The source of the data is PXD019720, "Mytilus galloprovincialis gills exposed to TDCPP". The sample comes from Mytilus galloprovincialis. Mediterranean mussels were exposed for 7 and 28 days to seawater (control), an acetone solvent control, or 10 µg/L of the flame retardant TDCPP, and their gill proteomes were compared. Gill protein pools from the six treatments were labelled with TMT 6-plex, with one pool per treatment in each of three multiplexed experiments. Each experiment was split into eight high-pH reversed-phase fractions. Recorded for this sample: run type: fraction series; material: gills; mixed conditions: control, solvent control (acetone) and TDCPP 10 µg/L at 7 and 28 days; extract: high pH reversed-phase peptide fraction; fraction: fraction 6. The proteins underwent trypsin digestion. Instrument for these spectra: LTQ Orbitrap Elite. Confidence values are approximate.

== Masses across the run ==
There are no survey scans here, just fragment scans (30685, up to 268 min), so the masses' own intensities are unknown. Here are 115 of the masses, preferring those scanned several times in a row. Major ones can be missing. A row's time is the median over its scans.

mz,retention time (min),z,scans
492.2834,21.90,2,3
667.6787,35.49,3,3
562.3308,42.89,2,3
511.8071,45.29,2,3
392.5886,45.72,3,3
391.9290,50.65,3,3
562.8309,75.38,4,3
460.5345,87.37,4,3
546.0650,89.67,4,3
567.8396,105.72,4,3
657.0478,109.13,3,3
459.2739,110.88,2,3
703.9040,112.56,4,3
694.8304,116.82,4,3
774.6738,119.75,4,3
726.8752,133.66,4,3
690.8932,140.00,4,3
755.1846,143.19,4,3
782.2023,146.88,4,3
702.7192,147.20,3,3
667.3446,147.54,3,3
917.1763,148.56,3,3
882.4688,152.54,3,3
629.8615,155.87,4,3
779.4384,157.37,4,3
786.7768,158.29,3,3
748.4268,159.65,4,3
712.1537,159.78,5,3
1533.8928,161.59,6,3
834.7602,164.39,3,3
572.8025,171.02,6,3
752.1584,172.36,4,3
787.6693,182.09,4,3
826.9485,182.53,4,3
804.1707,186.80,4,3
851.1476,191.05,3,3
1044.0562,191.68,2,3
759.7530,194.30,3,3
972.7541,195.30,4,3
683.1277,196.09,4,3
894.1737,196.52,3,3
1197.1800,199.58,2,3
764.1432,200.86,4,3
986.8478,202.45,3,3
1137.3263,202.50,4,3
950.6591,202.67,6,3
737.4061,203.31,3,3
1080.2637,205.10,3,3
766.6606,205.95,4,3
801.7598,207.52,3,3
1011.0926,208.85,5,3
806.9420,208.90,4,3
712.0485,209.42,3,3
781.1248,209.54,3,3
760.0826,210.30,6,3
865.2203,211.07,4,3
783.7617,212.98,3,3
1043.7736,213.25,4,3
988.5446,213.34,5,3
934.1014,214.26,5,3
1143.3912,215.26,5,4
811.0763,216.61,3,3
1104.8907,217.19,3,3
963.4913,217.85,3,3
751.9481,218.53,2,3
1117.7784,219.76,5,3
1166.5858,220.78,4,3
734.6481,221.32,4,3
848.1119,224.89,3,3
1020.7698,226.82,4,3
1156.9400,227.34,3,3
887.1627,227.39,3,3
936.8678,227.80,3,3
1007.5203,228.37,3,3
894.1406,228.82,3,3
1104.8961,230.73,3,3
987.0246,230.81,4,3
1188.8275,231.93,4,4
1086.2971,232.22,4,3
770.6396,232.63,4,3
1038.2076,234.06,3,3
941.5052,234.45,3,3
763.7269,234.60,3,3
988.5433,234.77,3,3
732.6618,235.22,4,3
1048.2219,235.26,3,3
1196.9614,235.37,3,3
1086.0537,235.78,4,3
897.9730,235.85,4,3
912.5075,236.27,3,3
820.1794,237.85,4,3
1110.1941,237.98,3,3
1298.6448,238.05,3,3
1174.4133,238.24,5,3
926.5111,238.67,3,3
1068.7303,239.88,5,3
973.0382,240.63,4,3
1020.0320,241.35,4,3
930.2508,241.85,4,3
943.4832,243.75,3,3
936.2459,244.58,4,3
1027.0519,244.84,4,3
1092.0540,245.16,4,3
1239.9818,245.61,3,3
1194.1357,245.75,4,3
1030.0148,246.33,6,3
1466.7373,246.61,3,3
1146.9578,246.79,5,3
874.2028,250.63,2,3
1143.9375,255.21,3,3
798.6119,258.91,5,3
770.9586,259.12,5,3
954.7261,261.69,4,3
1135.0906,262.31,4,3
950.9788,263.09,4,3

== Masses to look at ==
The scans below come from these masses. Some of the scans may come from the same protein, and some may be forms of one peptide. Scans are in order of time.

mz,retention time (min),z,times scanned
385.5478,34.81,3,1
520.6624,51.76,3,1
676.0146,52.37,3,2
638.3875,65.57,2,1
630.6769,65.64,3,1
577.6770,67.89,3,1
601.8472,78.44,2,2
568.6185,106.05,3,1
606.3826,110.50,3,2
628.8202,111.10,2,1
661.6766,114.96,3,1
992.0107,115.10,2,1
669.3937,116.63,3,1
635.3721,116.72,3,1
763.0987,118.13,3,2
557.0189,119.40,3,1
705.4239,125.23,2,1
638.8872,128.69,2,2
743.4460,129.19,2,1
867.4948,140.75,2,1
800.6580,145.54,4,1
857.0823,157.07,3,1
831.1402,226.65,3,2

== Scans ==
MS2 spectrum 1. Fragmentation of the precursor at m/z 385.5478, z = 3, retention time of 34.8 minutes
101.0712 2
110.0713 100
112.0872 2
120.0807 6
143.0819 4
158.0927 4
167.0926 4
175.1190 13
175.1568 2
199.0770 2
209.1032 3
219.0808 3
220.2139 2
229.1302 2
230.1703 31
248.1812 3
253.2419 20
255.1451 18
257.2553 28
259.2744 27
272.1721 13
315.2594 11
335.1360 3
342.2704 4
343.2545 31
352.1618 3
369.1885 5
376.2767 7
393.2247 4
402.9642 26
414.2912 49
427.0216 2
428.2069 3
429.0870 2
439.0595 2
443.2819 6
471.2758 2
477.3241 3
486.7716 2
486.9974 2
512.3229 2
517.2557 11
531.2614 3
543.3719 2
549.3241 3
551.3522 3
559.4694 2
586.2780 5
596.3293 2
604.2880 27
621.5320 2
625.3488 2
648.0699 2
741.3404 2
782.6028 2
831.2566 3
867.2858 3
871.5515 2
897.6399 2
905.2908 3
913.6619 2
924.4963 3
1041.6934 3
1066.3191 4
Top hit: [TMT6plex]-LAHSMNPR
Certainty: 95%
Peaks accounted for:
y(1) 175.1190
y(2) 272.1721
y(4) 517.2557
y(5) 604.2880
y(6) 741.3404
b(1) 343.2545
b(2) 414.2912
b(3) 551.3522
y(1)-NH3 158.0927
y(2)-NH3 255.1451
y(3)-NH3 369.1885
y(5)-H2O 586.2780
a(1) 315.2594
AH internal 209.1032
SM internal 219.0808
imm. H 110.0713
imm. R-NH3 112.0872
whole tag 230.1703

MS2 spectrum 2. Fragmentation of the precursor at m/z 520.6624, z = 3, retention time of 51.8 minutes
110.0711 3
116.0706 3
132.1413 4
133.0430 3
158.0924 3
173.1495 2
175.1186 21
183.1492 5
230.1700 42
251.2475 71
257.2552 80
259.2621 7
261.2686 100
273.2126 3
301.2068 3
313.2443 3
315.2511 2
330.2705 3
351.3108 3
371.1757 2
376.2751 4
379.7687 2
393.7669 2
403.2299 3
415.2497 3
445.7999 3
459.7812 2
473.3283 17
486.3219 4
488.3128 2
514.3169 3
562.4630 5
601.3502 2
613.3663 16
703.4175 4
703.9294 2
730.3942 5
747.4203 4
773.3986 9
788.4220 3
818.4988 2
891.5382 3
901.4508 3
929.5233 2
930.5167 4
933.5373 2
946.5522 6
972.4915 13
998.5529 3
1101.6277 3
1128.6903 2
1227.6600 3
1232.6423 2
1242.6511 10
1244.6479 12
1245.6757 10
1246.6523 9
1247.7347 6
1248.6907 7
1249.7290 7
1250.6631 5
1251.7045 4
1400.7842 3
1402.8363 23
Top hit: [TMT6plex]-ANVSEK[TMT6plex]PK[TMT6plex]
Certainty: 90%
Peaks accounted for:
y(1) 376.2751
y(2) 473.3283
b(1) 301.2068
b(2) 415.2497
b(3) 514.3169
b(4) 601.3502
b(5) 730.3942
a(1) 273.2126
a(3) 486.3219
whole tag 230.1700
Apparently also in the isolation window: [TMT6plex]-K[TMT6plex]AQC[Carbamidomethyl]PIVER/3 at m/z 520.31, with y(1) 175.1186, y(3) 403.2299, y(5) 613.3663, y(6) 773.3986, y(7) 901.4508, b(4) 946.5522, y(8) 972.4915

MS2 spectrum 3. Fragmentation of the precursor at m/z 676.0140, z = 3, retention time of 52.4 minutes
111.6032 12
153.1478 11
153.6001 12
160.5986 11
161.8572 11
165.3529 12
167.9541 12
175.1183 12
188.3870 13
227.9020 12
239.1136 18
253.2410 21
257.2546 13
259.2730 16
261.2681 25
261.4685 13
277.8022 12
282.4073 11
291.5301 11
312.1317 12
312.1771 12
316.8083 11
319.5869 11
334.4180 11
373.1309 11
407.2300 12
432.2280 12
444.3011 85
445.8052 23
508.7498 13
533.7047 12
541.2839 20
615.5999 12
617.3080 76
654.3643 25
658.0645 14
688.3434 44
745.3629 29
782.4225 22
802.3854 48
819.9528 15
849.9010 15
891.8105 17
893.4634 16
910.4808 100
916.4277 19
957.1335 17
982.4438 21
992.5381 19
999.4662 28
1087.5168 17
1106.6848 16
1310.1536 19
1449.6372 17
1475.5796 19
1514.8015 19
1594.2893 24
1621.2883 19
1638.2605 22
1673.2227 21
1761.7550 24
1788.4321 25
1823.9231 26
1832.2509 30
Top hit: [TMT6plex]-SDANAGGNTVQQIQTHR
Certainty: 99%
Peaks accounted for:
y(1) 175.1183
y(2) 312.1771
y(4) 541.2839
y(5) 654.3643
y(6) 782.4225
y(7) 910.4808
b(2) 432.2280
b(4) 617.3080
b(5) 688.3434
b(6) 745.3629
b(7) 802.3854
b(8) 916.4277
y(7)-NH3 893.4634
b(9)-H2O 999.4662

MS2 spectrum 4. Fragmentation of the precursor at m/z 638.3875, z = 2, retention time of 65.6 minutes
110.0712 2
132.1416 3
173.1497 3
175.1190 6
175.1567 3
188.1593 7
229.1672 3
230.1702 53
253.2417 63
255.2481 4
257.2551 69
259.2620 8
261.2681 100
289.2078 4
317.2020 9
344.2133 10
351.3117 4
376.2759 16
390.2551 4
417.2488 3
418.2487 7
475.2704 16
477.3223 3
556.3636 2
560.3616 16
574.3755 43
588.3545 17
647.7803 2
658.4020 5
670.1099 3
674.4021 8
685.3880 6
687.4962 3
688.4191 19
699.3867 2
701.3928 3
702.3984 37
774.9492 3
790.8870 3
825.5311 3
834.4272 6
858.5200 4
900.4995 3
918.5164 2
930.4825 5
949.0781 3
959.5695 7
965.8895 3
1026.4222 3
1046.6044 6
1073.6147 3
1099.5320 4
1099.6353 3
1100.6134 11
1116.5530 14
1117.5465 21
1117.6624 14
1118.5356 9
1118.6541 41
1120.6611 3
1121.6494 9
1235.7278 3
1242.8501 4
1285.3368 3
Top hit: [TMT6plex]-STGLNPTK[TMT6plex]
Certainty: 99%
Peaks accounted for:
y(1) 376.2759
y(2) 477.3223
y(3) 574.3755
y(4) 688.4191
y(6) 858.5200
y(7) 959.5695
b(1) 317.2020
b(2) 418.2487
b(3) 475.2704
b(4) 588.3545
b(5) 702.3984
b(7) 900.4995
y(3)-H2O 556.3636
a(1) 289.2078
a(2) 390.2551
a(4) 560.3616
a(5) 674.4021
whole tag 230.1702

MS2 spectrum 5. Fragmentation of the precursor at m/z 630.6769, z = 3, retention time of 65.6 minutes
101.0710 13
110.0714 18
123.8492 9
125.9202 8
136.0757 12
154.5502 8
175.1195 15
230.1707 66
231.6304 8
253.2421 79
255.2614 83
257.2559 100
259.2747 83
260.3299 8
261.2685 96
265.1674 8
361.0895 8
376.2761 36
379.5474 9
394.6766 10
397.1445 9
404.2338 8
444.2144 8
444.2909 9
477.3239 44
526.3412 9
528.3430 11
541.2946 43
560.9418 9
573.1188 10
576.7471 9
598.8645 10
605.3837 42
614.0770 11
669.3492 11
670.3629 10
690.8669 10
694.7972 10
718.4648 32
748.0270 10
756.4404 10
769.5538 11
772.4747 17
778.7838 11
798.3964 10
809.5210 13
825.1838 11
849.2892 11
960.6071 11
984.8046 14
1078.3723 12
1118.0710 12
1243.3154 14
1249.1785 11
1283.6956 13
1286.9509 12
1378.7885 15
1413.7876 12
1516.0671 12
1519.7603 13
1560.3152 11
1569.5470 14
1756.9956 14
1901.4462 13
Top hit: [TMT6plex]-SSHQEC[Carbamidomethyl]TLIQTK[TMT6plex]
Certainty: 99%
Peaks accounted for:
y(1) 376.2761
y(2) 477.3239
y(3) 605.3837
y(4) 718.4648
b(2) 404.2338
b(3) 541.2946
b(4) 669.3492
b(5) 798.3964
imm. Q 101.0710
imm. H 110.0714
whole tag 230.1707

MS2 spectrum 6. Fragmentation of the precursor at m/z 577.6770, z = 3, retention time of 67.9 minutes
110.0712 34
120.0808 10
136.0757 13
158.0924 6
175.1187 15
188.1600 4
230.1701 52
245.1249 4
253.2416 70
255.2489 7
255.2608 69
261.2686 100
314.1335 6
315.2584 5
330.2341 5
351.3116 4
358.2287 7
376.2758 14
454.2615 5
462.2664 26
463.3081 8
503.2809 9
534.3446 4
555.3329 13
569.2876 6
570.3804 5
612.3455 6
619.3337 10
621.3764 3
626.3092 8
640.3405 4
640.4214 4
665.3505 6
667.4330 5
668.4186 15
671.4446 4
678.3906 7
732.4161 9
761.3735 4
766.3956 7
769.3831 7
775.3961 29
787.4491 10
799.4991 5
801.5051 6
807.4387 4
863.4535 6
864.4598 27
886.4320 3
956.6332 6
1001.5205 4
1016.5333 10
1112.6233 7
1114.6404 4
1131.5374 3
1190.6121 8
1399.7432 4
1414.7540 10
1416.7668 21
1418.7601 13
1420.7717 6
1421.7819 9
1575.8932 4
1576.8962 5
Top hit: [TMT6plex]-QK[TMT6plex]LQPTDISSR
Certainty: 90%
Peaks accounted for:
y(1) 175.1187
y(4) 462.2664
y(7) 775.3961
y(9) 1016.5333
b(1) 358.2287
b(4) 956.6332
y(1)-NH3 158.0924
y(2)-NH3 245.1249
y(8)-NH3 886.4320
y(10)-H2O^2 678.3906
a(1) 330.2341
whole tag 230.1701
Apparently also in the isolation window: [TMT6plex]-WSHEPPTC[Carbamidomethyl]EK[TMT6plex]/3 at m/z 576.96, with y(1) 376.2758, b(2) 503.2809, b(3) 640.3405, y(3) 665.3505, y(4) 766.3956, b(4) 769.3831, y(5) 863.4535

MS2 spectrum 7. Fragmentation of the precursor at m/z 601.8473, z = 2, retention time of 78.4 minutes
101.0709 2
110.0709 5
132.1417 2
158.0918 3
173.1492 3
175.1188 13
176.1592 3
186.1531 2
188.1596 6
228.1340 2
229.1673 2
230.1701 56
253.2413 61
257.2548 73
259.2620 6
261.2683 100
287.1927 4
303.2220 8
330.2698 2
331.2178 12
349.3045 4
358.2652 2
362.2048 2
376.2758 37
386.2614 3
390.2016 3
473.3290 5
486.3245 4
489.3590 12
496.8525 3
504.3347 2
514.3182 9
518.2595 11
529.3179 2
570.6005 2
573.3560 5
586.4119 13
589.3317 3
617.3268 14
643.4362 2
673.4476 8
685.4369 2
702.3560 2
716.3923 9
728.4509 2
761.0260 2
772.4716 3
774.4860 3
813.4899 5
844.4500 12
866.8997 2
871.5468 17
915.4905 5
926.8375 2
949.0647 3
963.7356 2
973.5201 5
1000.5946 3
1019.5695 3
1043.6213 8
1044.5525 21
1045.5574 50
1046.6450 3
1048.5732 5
Top hit: [TMT6plex]-C[Carbamidomethyl]QVVQALR
Certainty: 90%
Peaks accounted for:
y(1) 175.1188
y(6) 685.4369
y(7) 813.4899
b(1) 390.2016
b(2) 518.2595
b(3) 617.3268
b(4) 716.3923
b(5) 844.4500
b(6) 915.4905
y(1)-NH3 158.0918
a(1) 362.2048
a(3) 589.3317
imm. Q 101.0709
whole tag 230.1701

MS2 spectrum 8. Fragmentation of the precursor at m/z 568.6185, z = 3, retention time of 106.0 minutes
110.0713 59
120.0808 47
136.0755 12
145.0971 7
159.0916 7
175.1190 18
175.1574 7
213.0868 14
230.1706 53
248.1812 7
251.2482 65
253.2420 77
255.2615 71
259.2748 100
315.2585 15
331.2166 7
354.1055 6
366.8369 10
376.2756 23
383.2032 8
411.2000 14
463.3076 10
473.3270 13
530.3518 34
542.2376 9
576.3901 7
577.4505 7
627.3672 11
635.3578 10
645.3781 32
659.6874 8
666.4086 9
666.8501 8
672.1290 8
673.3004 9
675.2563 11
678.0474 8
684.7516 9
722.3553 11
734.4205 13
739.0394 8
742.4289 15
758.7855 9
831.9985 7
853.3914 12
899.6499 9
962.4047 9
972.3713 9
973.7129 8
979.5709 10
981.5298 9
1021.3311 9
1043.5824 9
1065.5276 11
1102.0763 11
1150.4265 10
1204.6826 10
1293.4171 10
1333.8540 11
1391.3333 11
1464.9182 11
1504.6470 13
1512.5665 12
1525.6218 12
Top hit: TATHMSWFPDGPK[TMT6plex]
Certainty: 99%
Peaks accounted for:
y(1) 376.2756
y(2) 473.3270
y(3) 530.3518
y(4) 645.3781
y(5) 742.4289
b(4) 411.2000
b(5) 542.2376
b(8) 962.4047
y(4)-H2O 627.3672
a(2) 145.0971
a(4) 383.2032
imm. H 110.0713
imm. F 120.0808
imm. W 159.0916
whole tag 230.1706

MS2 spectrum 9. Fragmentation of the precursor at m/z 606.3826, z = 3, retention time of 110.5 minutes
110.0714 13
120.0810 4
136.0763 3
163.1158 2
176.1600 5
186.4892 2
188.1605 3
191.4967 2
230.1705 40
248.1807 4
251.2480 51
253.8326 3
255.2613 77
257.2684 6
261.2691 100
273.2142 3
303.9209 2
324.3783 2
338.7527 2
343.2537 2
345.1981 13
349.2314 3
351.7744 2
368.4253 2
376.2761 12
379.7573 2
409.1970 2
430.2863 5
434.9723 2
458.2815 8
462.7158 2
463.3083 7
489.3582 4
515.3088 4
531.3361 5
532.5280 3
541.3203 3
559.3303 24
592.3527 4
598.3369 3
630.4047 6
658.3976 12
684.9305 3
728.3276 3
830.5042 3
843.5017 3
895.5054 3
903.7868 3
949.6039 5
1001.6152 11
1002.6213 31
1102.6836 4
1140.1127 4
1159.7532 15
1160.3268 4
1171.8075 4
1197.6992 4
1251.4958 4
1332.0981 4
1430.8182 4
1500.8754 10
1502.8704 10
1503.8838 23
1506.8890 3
Top hit: [TMT6plex]-DLTVPLK[TMT6plex]ESK[TMT6plex]
Certainty: 99%
Peaks accounted for:
y(1) 376.2761
y(2) 463.3083
y(3) 592.3527
y(4) 949.6039
y(6) 1159.7532
b(1) 345.1981
b(2) 458.2815
b(3) 559.3303
b(4) 658.3976
b(3)-H2O 541.3203
a(2) 430.2863
a(3) 531.3361
a(4) 630.4047
whole tag 230.1705

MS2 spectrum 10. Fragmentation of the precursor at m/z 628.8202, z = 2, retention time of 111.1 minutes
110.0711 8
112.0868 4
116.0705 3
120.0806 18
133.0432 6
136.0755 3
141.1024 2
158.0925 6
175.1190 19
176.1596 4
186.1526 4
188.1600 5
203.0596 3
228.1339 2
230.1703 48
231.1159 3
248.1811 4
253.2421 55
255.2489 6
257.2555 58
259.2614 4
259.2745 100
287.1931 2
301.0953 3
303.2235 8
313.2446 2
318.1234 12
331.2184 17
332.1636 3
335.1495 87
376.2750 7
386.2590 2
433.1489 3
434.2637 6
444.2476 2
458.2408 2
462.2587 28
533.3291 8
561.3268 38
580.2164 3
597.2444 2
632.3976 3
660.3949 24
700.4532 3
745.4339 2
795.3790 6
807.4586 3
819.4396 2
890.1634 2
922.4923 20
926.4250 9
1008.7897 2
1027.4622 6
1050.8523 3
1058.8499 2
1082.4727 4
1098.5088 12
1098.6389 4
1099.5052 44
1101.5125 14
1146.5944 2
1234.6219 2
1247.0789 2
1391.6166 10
Top hit: [TMT6plex]-TMVVFDC[Carbamidomethyl]R
Certainty: 99%
Peaks accounted for:
y(1) 175.1190
y(2) 335.1495
y(4) 597.2444
y(6) 795.3790
y(7) 926.4250
b(1) 331.2184
b(2) 462.2587
b(3) 561.3268
b(4) 660.3949
b(5) 807.4586
b(6) 922.4923
y(1)-NH3 158.0925
y(2)-NH3 318.1234
y(3)-NH3 433.1489
y(4)-NH3 580.2164
b(2)-H2O 444.2476
a(1) 303.2235
a(2) 434.2637
a(3) 533.3291
a(4) 632.3976
MV internal 231.1159
imm. R-NH3 112.0868
imm. F 120.0806
imm. C(cam) 133.0432
whole tag 230.1703

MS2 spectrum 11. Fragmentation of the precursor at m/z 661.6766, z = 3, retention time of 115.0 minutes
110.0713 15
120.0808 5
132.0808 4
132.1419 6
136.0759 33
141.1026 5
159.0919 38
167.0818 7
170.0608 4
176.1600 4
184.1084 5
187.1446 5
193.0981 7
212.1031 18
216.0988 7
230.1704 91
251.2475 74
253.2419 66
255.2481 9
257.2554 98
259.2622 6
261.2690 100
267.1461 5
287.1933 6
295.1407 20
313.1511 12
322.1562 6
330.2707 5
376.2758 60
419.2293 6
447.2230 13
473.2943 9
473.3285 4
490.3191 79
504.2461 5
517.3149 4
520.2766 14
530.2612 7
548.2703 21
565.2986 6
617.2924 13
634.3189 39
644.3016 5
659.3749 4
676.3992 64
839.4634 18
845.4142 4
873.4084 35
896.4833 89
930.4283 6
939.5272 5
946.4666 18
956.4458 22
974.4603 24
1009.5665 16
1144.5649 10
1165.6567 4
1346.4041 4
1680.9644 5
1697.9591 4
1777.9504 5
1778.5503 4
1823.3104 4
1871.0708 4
Top hit: [TMT6plex]-GC[Carbamidomethyl]TNPNTIGYWNK[TMT6plex]
Certainty: 99%
Peaks accounted for:
y(1) 376.2758
y(2) 490.3191
y(3) 676.3992
y(4) 839.4634
y(5) 896.4833
y(6) 1009.5665
b(1) 287.1933
b(2) 447.2230
b(3) 548.2703
b(6) 873.4084
b(7) 974.4603
b(9) 1144.5649
y(2)-NH3 473.2943
y(3)-NH3 659.3749
b(3)-H2O 530.2612
b(4)-H2O 644.3016
b(7)-H2O 956.4458
a(2) 419.2293
a(3) 520.2766
a(6) 845.4142
a(7) 946.4666
NP-CO internal 184.1084
NP internal 212.1031
TN internal 216.0988
TNP-H2O internal 295.1407
TNP internal 313.1511
imm. Y 136.0759
imm. W 159.0919
whole tag 230.1704

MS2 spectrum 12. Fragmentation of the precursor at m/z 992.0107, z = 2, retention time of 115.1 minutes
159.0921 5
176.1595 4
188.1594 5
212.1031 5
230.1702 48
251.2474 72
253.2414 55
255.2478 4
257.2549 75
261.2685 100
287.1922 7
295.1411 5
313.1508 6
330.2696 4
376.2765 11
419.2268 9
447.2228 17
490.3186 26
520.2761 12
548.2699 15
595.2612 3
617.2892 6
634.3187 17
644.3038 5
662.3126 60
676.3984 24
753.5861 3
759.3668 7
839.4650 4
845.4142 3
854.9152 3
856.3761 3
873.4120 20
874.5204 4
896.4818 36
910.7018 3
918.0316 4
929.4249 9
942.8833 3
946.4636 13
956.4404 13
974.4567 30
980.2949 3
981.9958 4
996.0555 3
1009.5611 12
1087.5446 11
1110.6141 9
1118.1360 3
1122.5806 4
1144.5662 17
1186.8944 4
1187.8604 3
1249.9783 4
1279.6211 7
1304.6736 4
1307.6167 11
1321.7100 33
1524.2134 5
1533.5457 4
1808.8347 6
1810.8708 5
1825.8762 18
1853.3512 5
The same neutral mass as scan 11, at another charge and at about the same time. Recurring here: scan 11's b(7), b(9), y(1), y(2), y(3), y(4), y(5) and y(6).
Top hit: [TMT6plex]-GC[Carbamidomethyl]TNPNTIGYWNK[TMT6plex]
Certainty: 99%
Peaks accounted for:
y(1) 376.2765
y(2) 490.3186
y(3) 676.3984
y(4) 839.4650
y(5) 896.4818
y(6) 1009.5611
y(7) 1110.6141
y(9) 1321.7100
b(1) 287.1922
b(2) 447.2228
b(3) 548.2699
b(4) 662.3126
b(5) 759.3668
b(6) 873.4120
b(7) 974.4567
b(8) 1087.5446
b(9) 1144.5662
b(10) 1307.6167
y(9)-NH3 1304.6736
b(4)-H2O 644.3038
b(6)-NH3 856.3761
b(7)-H2O 956.4404
a(2) 419.2268
a(3) 520.2761
a(4) 634.3187
a(6) 845.4142
a(7) 946.4636
NP internal 212.1031
TNP-H2O internal 295.1411
TNP internal 313.1508
imm. W 159.0921
whole tag 230.1702

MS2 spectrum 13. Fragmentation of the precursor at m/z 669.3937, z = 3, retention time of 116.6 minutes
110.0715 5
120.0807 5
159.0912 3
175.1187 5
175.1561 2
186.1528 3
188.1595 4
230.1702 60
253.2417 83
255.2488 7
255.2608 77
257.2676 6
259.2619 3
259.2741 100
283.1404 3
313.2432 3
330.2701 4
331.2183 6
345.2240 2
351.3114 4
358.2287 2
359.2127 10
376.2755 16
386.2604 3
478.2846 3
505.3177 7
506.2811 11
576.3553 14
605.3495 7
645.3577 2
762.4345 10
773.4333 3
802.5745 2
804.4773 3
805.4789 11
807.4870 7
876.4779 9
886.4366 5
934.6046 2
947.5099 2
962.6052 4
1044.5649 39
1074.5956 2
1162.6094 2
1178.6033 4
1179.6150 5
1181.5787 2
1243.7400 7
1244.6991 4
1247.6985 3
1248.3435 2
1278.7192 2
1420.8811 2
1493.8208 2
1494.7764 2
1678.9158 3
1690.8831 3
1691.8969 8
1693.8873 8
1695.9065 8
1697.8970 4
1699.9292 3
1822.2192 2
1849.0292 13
Top hit: [TMT6plex]-EFVK[TMT6plex]PANWAEK[TMT6plex]
Certainty: 99%
Peaks accounted for:
y(1) 376.2755
y(2) 505.3177
y(3) 576.3553
y(4) 762.4345
y(5) 876.4779
y(6) 947.5099
y(7) 1044.5649
b(1) 359.2127
b(2) 506.2811
b(3) 605.3495
b(4) 962.6052
a(1) 331.2183
a(2) 478.2846
PAN internal 283.1404
imm. F 120.0807
imm. W 159.0912
whole tag 230.1702

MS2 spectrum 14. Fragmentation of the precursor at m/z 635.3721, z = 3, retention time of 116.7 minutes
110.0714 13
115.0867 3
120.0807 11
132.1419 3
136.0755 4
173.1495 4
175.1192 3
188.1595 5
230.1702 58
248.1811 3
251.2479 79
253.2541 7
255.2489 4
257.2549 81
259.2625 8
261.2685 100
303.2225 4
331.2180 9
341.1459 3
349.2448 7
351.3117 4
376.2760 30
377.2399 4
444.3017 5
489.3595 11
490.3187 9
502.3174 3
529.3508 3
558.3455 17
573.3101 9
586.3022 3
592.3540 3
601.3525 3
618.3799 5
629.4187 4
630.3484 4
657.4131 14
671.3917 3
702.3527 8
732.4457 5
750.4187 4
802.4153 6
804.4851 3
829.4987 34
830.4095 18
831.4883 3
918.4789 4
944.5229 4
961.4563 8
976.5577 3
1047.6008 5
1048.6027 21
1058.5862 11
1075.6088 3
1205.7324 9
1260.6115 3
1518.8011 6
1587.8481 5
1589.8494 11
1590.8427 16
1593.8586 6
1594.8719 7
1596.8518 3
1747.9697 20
Top hit: [TMT6plex]-TINVFRDPNEIK[TMT6plex]
Certainty: 99%
Peaks accounted for:
y(1) 376.2760
y(2) 489.3595
y(4) 732.4457
y(5) 829.4987
y(6) 944.5229
b(1) 331.2180
b(2) 444.3017
b(3) 558.3455
b(4) 657.4131
b(5) 804.4851
b(7) 1075.6088
b(7)-NH3 1058.5862
a(1) 303.2225
a(4) 629.4187
PNE internal 341.1459
imm. F 120.0807
whole tag 230.1702

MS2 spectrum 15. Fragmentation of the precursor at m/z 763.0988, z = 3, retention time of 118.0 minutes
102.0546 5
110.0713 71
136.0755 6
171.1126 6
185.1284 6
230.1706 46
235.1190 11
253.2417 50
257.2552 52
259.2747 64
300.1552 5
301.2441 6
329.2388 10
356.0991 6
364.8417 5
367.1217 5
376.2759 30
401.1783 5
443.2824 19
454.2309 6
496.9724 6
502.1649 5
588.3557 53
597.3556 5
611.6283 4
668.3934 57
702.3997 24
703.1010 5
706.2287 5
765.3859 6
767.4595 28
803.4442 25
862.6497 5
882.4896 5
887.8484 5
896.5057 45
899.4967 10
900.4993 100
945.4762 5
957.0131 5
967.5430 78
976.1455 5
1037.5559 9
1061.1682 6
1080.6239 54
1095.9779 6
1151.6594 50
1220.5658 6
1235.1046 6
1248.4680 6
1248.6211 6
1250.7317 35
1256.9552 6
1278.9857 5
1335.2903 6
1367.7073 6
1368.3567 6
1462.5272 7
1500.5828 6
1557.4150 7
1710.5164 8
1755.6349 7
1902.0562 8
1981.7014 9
Top hit: [TMT6plex]-VNPGAVEAIAVHPTNPDK[TMT6plex]
Certainty: 99%
Peaks accounted for:
y(1) 376.2759
y(3) 588.3557
y(4) 702.3997
y(5) 803.4442
y(6) 900.4993
y(7) 1037.5559
b(1) 329.2388
b(2) 443.2824
b(4) 597.3556
b(5) 668.3934
b(6) 767.4595
b(7) 896.5057
b(8) 967.5430
b(9) 1080.6239
b(10) 1151.6594
b(11) 1250.7317
y(6)-H2O 882.4896
a(1) 301.2441
AV internal 171.1126
AI internal 185.1284
HP internal 235.1190
AVE internal 300.1552
PGAVE internal 454.2309
imm. E 102.0546
imm. H 110.0713
whole tag 230.1706

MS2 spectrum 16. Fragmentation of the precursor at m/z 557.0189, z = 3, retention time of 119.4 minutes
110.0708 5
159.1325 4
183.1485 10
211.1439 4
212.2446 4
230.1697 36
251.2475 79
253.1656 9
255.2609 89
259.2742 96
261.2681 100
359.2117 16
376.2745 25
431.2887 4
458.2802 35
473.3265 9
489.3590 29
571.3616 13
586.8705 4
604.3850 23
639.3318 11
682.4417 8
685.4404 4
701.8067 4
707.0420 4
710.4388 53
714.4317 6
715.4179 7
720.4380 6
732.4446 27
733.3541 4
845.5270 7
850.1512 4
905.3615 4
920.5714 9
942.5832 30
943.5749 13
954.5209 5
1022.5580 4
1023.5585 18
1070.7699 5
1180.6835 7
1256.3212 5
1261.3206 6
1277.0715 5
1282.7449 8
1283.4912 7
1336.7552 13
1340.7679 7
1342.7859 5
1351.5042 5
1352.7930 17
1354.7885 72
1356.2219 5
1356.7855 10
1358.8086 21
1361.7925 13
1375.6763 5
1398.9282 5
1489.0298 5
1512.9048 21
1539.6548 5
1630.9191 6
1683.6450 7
Top hit: [TMT6plex]-EVLRPLQDLK[TMT6plex]
Certainty: 99%
Peaks accounted for:
y(1) 376.2745
y(2) 489.3590
y(3) 604.3850
y(4) 732.4446
y(5) 845.5270
y(6) 942.5832
b(1) 359.2117
b(2) 458.2802
b(3) 571.3616
b(8) 1180.6835
y(4)-H2O 714.4317
y(4)-NH3 715.4179
b(4)-NH3 710.4388
b(6)-NH3 920.5714
whole tag 230.1697

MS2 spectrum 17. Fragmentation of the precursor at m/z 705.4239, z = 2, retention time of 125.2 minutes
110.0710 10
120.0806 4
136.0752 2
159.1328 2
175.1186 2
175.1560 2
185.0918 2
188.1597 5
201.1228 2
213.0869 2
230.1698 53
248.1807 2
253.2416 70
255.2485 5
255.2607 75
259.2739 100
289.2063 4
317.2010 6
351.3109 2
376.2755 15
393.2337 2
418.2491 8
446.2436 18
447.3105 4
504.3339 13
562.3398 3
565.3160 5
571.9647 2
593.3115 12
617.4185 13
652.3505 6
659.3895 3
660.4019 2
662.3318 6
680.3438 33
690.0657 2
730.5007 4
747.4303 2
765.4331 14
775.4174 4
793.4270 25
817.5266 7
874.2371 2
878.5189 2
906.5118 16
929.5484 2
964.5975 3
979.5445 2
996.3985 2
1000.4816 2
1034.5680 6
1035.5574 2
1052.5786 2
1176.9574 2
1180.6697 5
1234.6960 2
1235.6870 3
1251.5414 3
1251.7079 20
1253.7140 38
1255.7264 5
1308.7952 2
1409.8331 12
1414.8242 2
Top hit: [TMT6plex]-SEFSIIQK[TMT6plex]
Certainty: 99%
Peaks accounted for:
y(1) 376.2755
y(2) 504.3339
y(3) 617.4185
y(4) 730.5007
y(5) 817.5266
y(6) 964.5975
b(1) 317.2010
b(2) 446.2436
b(3) 593.3115
b(4) 680.3438
b(5) 793.4270
b(6) 906.5118
b(7) 1034.5680
b(4)-H2O 662.3318
b(5)-H2O 775.4174
a(1) 289.2063
a(2) 418.2491
a(3) 565.3160
a(4) 652.3505
a(5) 765.4331
a(6) 878.5189
p 1409.8331
imm. F 120.0806
whole tag 230.1698

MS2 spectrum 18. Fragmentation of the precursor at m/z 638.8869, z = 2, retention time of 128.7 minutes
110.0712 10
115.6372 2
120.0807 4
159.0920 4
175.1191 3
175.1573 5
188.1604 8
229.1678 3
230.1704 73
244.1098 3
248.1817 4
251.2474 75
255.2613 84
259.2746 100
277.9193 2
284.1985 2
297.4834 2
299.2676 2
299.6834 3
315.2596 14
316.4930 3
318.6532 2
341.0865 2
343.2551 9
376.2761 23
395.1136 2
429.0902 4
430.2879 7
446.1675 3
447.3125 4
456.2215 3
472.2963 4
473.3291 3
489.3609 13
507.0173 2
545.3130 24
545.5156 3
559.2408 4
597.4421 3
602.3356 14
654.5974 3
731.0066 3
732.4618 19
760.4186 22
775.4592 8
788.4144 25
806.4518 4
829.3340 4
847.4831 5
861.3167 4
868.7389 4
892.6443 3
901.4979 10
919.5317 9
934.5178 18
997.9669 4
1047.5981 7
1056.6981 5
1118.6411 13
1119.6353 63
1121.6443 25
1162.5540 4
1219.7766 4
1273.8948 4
Top hit: [TMT6plex]-ISDGWIK[TMT6plex]
Certainty: 99%
Peaks accounted for:
y(1) 376.2761
y(2) 489.3609
y(4) 732.4618
y(5) 847.4831
y(6) 934.5178
b(1) 343.2551
b(2) 430.2879
b(3) 545.3130
b(4) 602.3356
b(5) 788.4144
b(6) 901.4979
a(1) 315.2596
a(5) 760.4186
SDGW internal 446.1675
imm. W 159.0920
whole tag 230.1704

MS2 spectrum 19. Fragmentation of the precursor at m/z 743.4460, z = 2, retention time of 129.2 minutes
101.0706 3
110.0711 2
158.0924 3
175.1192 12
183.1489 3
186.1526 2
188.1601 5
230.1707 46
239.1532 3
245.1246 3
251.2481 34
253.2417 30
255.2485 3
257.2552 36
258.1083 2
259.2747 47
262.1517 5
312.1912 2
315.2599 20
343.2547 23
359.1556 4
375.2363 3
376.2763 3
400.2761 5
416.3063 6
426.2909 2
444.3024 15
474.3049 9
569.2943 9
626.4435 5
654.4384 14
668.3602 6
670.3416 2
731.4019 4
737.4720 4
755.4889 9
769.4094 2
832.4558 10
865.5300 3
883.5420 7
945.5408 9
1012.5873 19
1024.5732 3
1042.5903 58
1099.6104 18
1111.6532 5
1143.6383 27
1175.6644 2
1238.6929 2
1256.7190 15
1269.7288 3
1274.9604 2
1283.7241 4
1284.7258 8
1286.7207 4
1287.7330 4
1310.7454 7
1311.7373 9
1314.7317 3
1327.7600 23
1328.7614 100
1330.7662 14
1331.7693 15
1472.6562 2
Top hit: [TMT6plex]-LTPLTQEVISR
Certainty: 99%
Peaks accounted for:
y(1) 175.1192
y(2) 262.1517
y(3) 375.2363
y(4) 474.3049
y(6) 731.4019
y(7) 832.4558
y(8) 945.5408
y(9) 1042.5903
y(10) 1143.6383
b(1) 343.2547
b(2) 444.3024
b(4) 654.4384
b(5) 755.4889
b(6) 883.5420
b(7) 1012.5873
b(8) 1111.6532
y(1)-NH3 158.0924
y(2)-NH3 245.1246
y(9)-H2O 1024.5732
b(2)-H2O 426.2909
b(5)-H2O 737.4720
b(6)-H2O 865.5300
a(1) 315.2599
a(2) 416.3063
a(4) 626.4435
TPL internal 312.1912
TQE internal 359.1556
PLTQE internal 569.2943
PLTQEV internal 668.3602
imm. Q 101.0706
whole tag 230.1707

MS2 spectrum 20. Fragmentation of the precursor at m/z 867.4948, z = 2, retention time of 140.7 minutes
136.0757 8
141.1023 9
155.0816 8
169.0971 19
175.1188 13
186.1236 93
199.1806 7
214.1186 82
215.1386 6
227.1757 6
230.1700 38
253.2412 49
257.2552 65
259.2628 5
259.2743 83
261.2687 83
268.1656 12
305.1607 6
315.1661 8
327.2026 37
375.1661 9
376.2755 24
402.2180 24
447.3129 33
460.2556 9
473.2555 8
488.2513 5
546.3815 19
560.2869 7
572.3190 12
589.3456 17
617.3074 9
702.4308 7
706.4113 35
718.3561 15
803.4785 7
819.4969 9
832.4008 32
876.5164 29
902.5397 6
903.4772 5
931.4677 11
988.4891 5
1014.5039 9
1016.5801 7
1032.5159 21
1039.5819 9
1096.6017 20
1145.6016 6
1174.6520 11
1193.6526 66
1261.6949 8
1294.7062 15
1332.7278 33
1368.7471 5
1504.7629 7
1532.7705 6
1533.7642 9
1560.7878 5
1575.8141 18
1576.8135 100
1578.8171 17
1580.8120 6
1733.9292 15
Top hit: NVIITPGYGLC[Carbamidomethyl]VAK[TMT6plex]
Certainty: 99%
Peaks accounted for:
y(1) 376.2755
y(2) 447.3129
y(3) 546.3815
y(4) 706.4113
y(5) 819.4969
y(6) 876.5164
y(7) 1039.5819
y(8) 1096.6017
y(9) 1193.6526
y(10) 1294.7062
b(2) 214.1186
b(3) 327.2026
a(2) 186.1236
PGYG internal 375.1661
PGYGL internal 488.2513
imm. Y 136.0757
whole tag 230.1700

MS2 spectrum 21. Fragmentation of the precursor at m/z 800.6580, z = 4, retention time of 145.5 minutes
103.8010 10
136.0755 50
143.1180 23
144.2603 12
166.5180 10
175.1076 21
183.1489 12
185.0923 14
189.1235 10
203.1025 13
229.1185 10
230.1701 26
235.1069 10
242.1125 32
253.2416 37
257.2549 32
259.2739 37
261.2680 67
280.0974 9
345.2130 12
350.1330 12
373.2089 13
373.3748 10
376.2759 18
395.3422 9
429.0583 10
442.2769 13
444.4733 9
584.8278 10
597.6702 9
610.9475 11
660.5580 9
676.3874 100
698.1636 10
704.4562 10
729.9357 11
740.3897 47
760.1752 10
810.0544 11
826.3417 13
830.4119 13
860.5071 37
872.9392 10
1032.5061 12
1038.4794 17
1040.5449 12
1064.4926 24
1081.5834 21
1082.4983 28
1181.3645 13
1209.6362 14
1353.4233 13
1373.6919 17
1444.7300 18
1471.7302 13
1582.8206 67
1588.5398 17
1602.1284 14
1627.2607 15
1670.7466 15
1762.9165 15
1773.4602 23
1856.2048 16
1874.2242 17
Top hit: unknown

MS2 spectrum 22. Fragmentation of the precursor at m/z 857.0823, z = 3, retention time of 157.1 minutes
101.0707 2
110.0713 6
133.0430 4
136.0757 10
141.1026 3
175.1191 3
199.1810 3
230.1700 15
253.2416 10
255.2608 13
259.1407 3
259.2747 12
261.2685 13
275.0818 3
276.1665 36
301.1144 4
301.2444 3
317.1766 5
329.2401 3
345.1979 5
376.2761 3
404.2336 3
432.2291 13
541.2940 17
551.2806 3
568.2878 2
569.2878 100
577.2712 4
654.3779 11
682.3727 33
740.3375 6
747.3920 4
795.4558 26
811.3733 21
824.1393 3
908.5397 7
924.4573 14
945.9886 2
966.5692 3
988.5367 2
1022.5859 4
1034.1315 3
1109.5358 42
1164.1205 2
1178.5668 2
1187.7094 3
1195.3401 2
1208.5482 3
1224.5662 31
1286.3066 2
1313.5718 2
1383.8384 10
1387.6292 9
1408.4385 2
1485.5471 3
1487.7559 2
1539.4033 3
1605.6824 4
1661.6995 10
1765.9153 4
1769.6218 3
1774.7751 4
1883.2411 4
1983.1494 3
Top hit: [TMT6plex]-DSHILLGGC[Carbamidomethyl]YN[Deamidated]GQIAYWDTR
Certainty: 99%
Peaks accounted for:
y(1) 175.1191
y(2) 276.1665
y(4) 577.2712
y(5) 740.3375
y(6) 811.3733
y(7) 924.4573
y(9) 1109.5358
y(10) 1224.5662
y(11) 1387.6292
y(14) 1661.6995
y(15) 1774.7751
b(1) 345.1979
b(2) 432.2291
b(3) 569.2878
b(4) 682.3727
b(5) 795.4558
b(6) 908.5397
b(8) 1022.5859
y(2)-NH3 259.1407
b(3)-H2O 551.2806
a(2) 404.2336
a(3) 541.2940
a(4) 654.3779
GGC[Carbamidomethyl] internal 275.0818
N[Deamidated]GQ internal 301.1144
imm. Q 101.0707
imm. H 110.0713
imm. C(cam) 133.0430
imm. Y 136.0757
whole tag 230.1700

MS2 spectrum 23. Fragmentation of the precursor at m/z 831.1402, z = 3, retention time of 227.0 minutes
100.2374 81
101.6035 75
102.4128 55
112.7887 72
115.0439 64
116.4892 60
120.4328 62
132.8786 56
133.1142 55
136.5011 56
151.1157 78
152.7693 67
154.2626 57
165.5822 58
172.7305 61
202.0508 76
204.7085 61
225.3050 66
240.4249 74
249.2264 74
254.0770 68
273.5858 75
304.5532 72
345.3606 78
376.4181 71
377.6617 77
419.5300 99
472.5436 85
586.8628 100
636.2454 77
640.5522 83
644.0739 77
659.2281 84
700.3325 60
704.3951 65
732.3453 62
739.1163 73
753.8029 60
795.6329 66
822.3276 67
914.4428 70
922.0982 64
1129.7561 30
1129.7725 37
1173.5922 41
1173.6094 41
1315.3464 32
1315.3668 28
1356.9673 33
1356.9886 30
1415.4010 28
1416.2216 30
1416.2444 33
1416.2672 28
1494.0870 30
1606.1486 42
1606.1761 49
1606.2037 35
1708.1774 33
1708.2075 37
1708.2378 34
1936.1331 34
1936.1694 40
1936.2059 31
Top hit: unassigned

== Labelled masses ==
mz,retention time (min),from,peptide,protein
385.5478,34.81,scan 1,[TMT6plex]-LAHSMNPR,a variant or close relative of Uncharacterized protein (A0A8B6FGP2)
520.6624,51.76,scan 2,[TMT6plex]-ANVSEK[TMT6plex]PK[TMT6plex],Uncharacterized protein (A0A8B6FGP2)
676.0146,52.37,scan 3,[TMT6plex]-SDANAGGNTVQQIQTHR,Uncharacterized protein (A0A8B6EY31)
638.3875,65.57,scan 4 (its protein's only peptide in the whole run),[TMT6plex]-STGLNPTK[TMT6plex],EF-hand domain-containing protein (A0A8B6H1T1) (rests on one peptide)
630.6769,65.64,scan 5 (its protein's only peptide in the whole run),[TMT6plex]-SSHQEC[Carbamidomethyl]TLIQTK[TMT6plex],Protein XRP2 (A0A8B6DNU6) (rests on one peptide)
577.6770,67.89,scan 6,[TMT6plex]-QK[TMT6plex]LQPTDISSR,Uncharacterized protein (A0A8B6FGP2)
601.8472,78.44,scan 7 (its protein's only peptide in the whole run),[TMT6plex]-C[Carbamidomethyl]QVVQALR,lysozyme (I6QSK6) (rests on one peptide)
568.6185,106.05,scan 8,TATHMSWFPDGPK[TMT6plex],"Dynein intermediate chain 2, axonemal (A0A8B6HJV7)"
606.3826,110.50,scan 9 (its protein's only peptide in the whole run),[TMT6plex]-DLTVPLK[TMT6plex]ESK[TMT6plex],Uncharacterized protein (A0A8B6EHR8) (rests on one peptide)
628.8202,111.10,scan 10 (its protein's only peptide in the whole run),[TMT6plex]-TMVVFDC[Carbamidomethyl]R,CXXC motif containing zinc binding protein (A0A8B6GJV2) (rests on one peptide)
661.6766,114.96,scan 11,[TMT6plex]-GC[Carbamidomethyl]TNPNTIGYWNK[TMT6plex],lysozyme (A0A8B6D5E9)
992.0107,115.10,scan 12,[TMT6plex]-GC[Carbamidomethyl]TNPNTIGYWNK[TMT6plex],lysozyme (A0A8B6D5E9)
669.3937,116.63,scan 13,[TMT6plex]-EFVK[TMT6plex]PANWAEK[TMT6plex],Uncharacterized protein (A0A8B6H8R6)
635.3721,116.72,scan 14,[TMT6plex]-TINVFRDPNEIK[TMT6plex],"Dynein intermediate chain 2, axonemal (A0A8B6HJV7)"
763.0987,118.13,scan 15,[TMT6plex]-VNPGAVEAIAVHPTNPDK[TMT6plex],Lethal(2) giant larvae protein (A0A8B6C278)
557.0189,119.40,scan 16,[TMT6plex]-EVLRPLQDLK[TMT6plex],Uncharacterized protein (A0A8B6FGP2)
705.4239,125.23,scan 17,[TMT6plex]-SEFSIIQK[TMT6plex],EDR1/CTR1/ARMC3-like peptidase-like domain-containing protein (A0A8B6FWK6)
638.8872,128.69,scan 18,[TMT6plex]-ISDGWIK[TMT6plex],Uncharacterized protein (A0A8B6EY31)
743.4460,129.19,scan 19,[TMT6plex]-LTPLTQEVISR,protein-synthesizing GTPase (A0A8B6F9L7)
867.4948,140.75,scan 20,NVIITPGYGLC[Carbamidomethyl]VAK[TMT6plex],"NAD(P) transhydrogenase, mitochondrial (A0A8B6HSX3)"
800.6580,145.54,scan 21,unknown,-
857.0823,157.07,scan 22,[TMT6plex]-DSHILLGGC[Carbamidomethyl]YN[Deamidated]GQIAYWDTR,"Dynein intermediate chain 2, axonemal (A0A8B6HJV7)"
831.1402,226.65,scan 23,unknown,-

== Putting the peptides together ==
- Scans 1, 2, 6 and 16: 4 peptides of Uncharacterized protein (MGAL_10B020840, A0A8B6FGP2) or of its close relatives.
- Scans 3 and 18: 2 peptides of Uncharacterized protein (MGAL_10B092279B, A0A8B6EY31). These scans cover residues 28-44 and 167-173 of its 177 residues.
- Scans 8, 14 and 22: 3 peptides of Dynein intermediate chain 2, axonemal (MGAL_10B003073, A0A8B6HJV7). These scans cover residues 150-161, 163-175 and 227-246 of its 614 residues.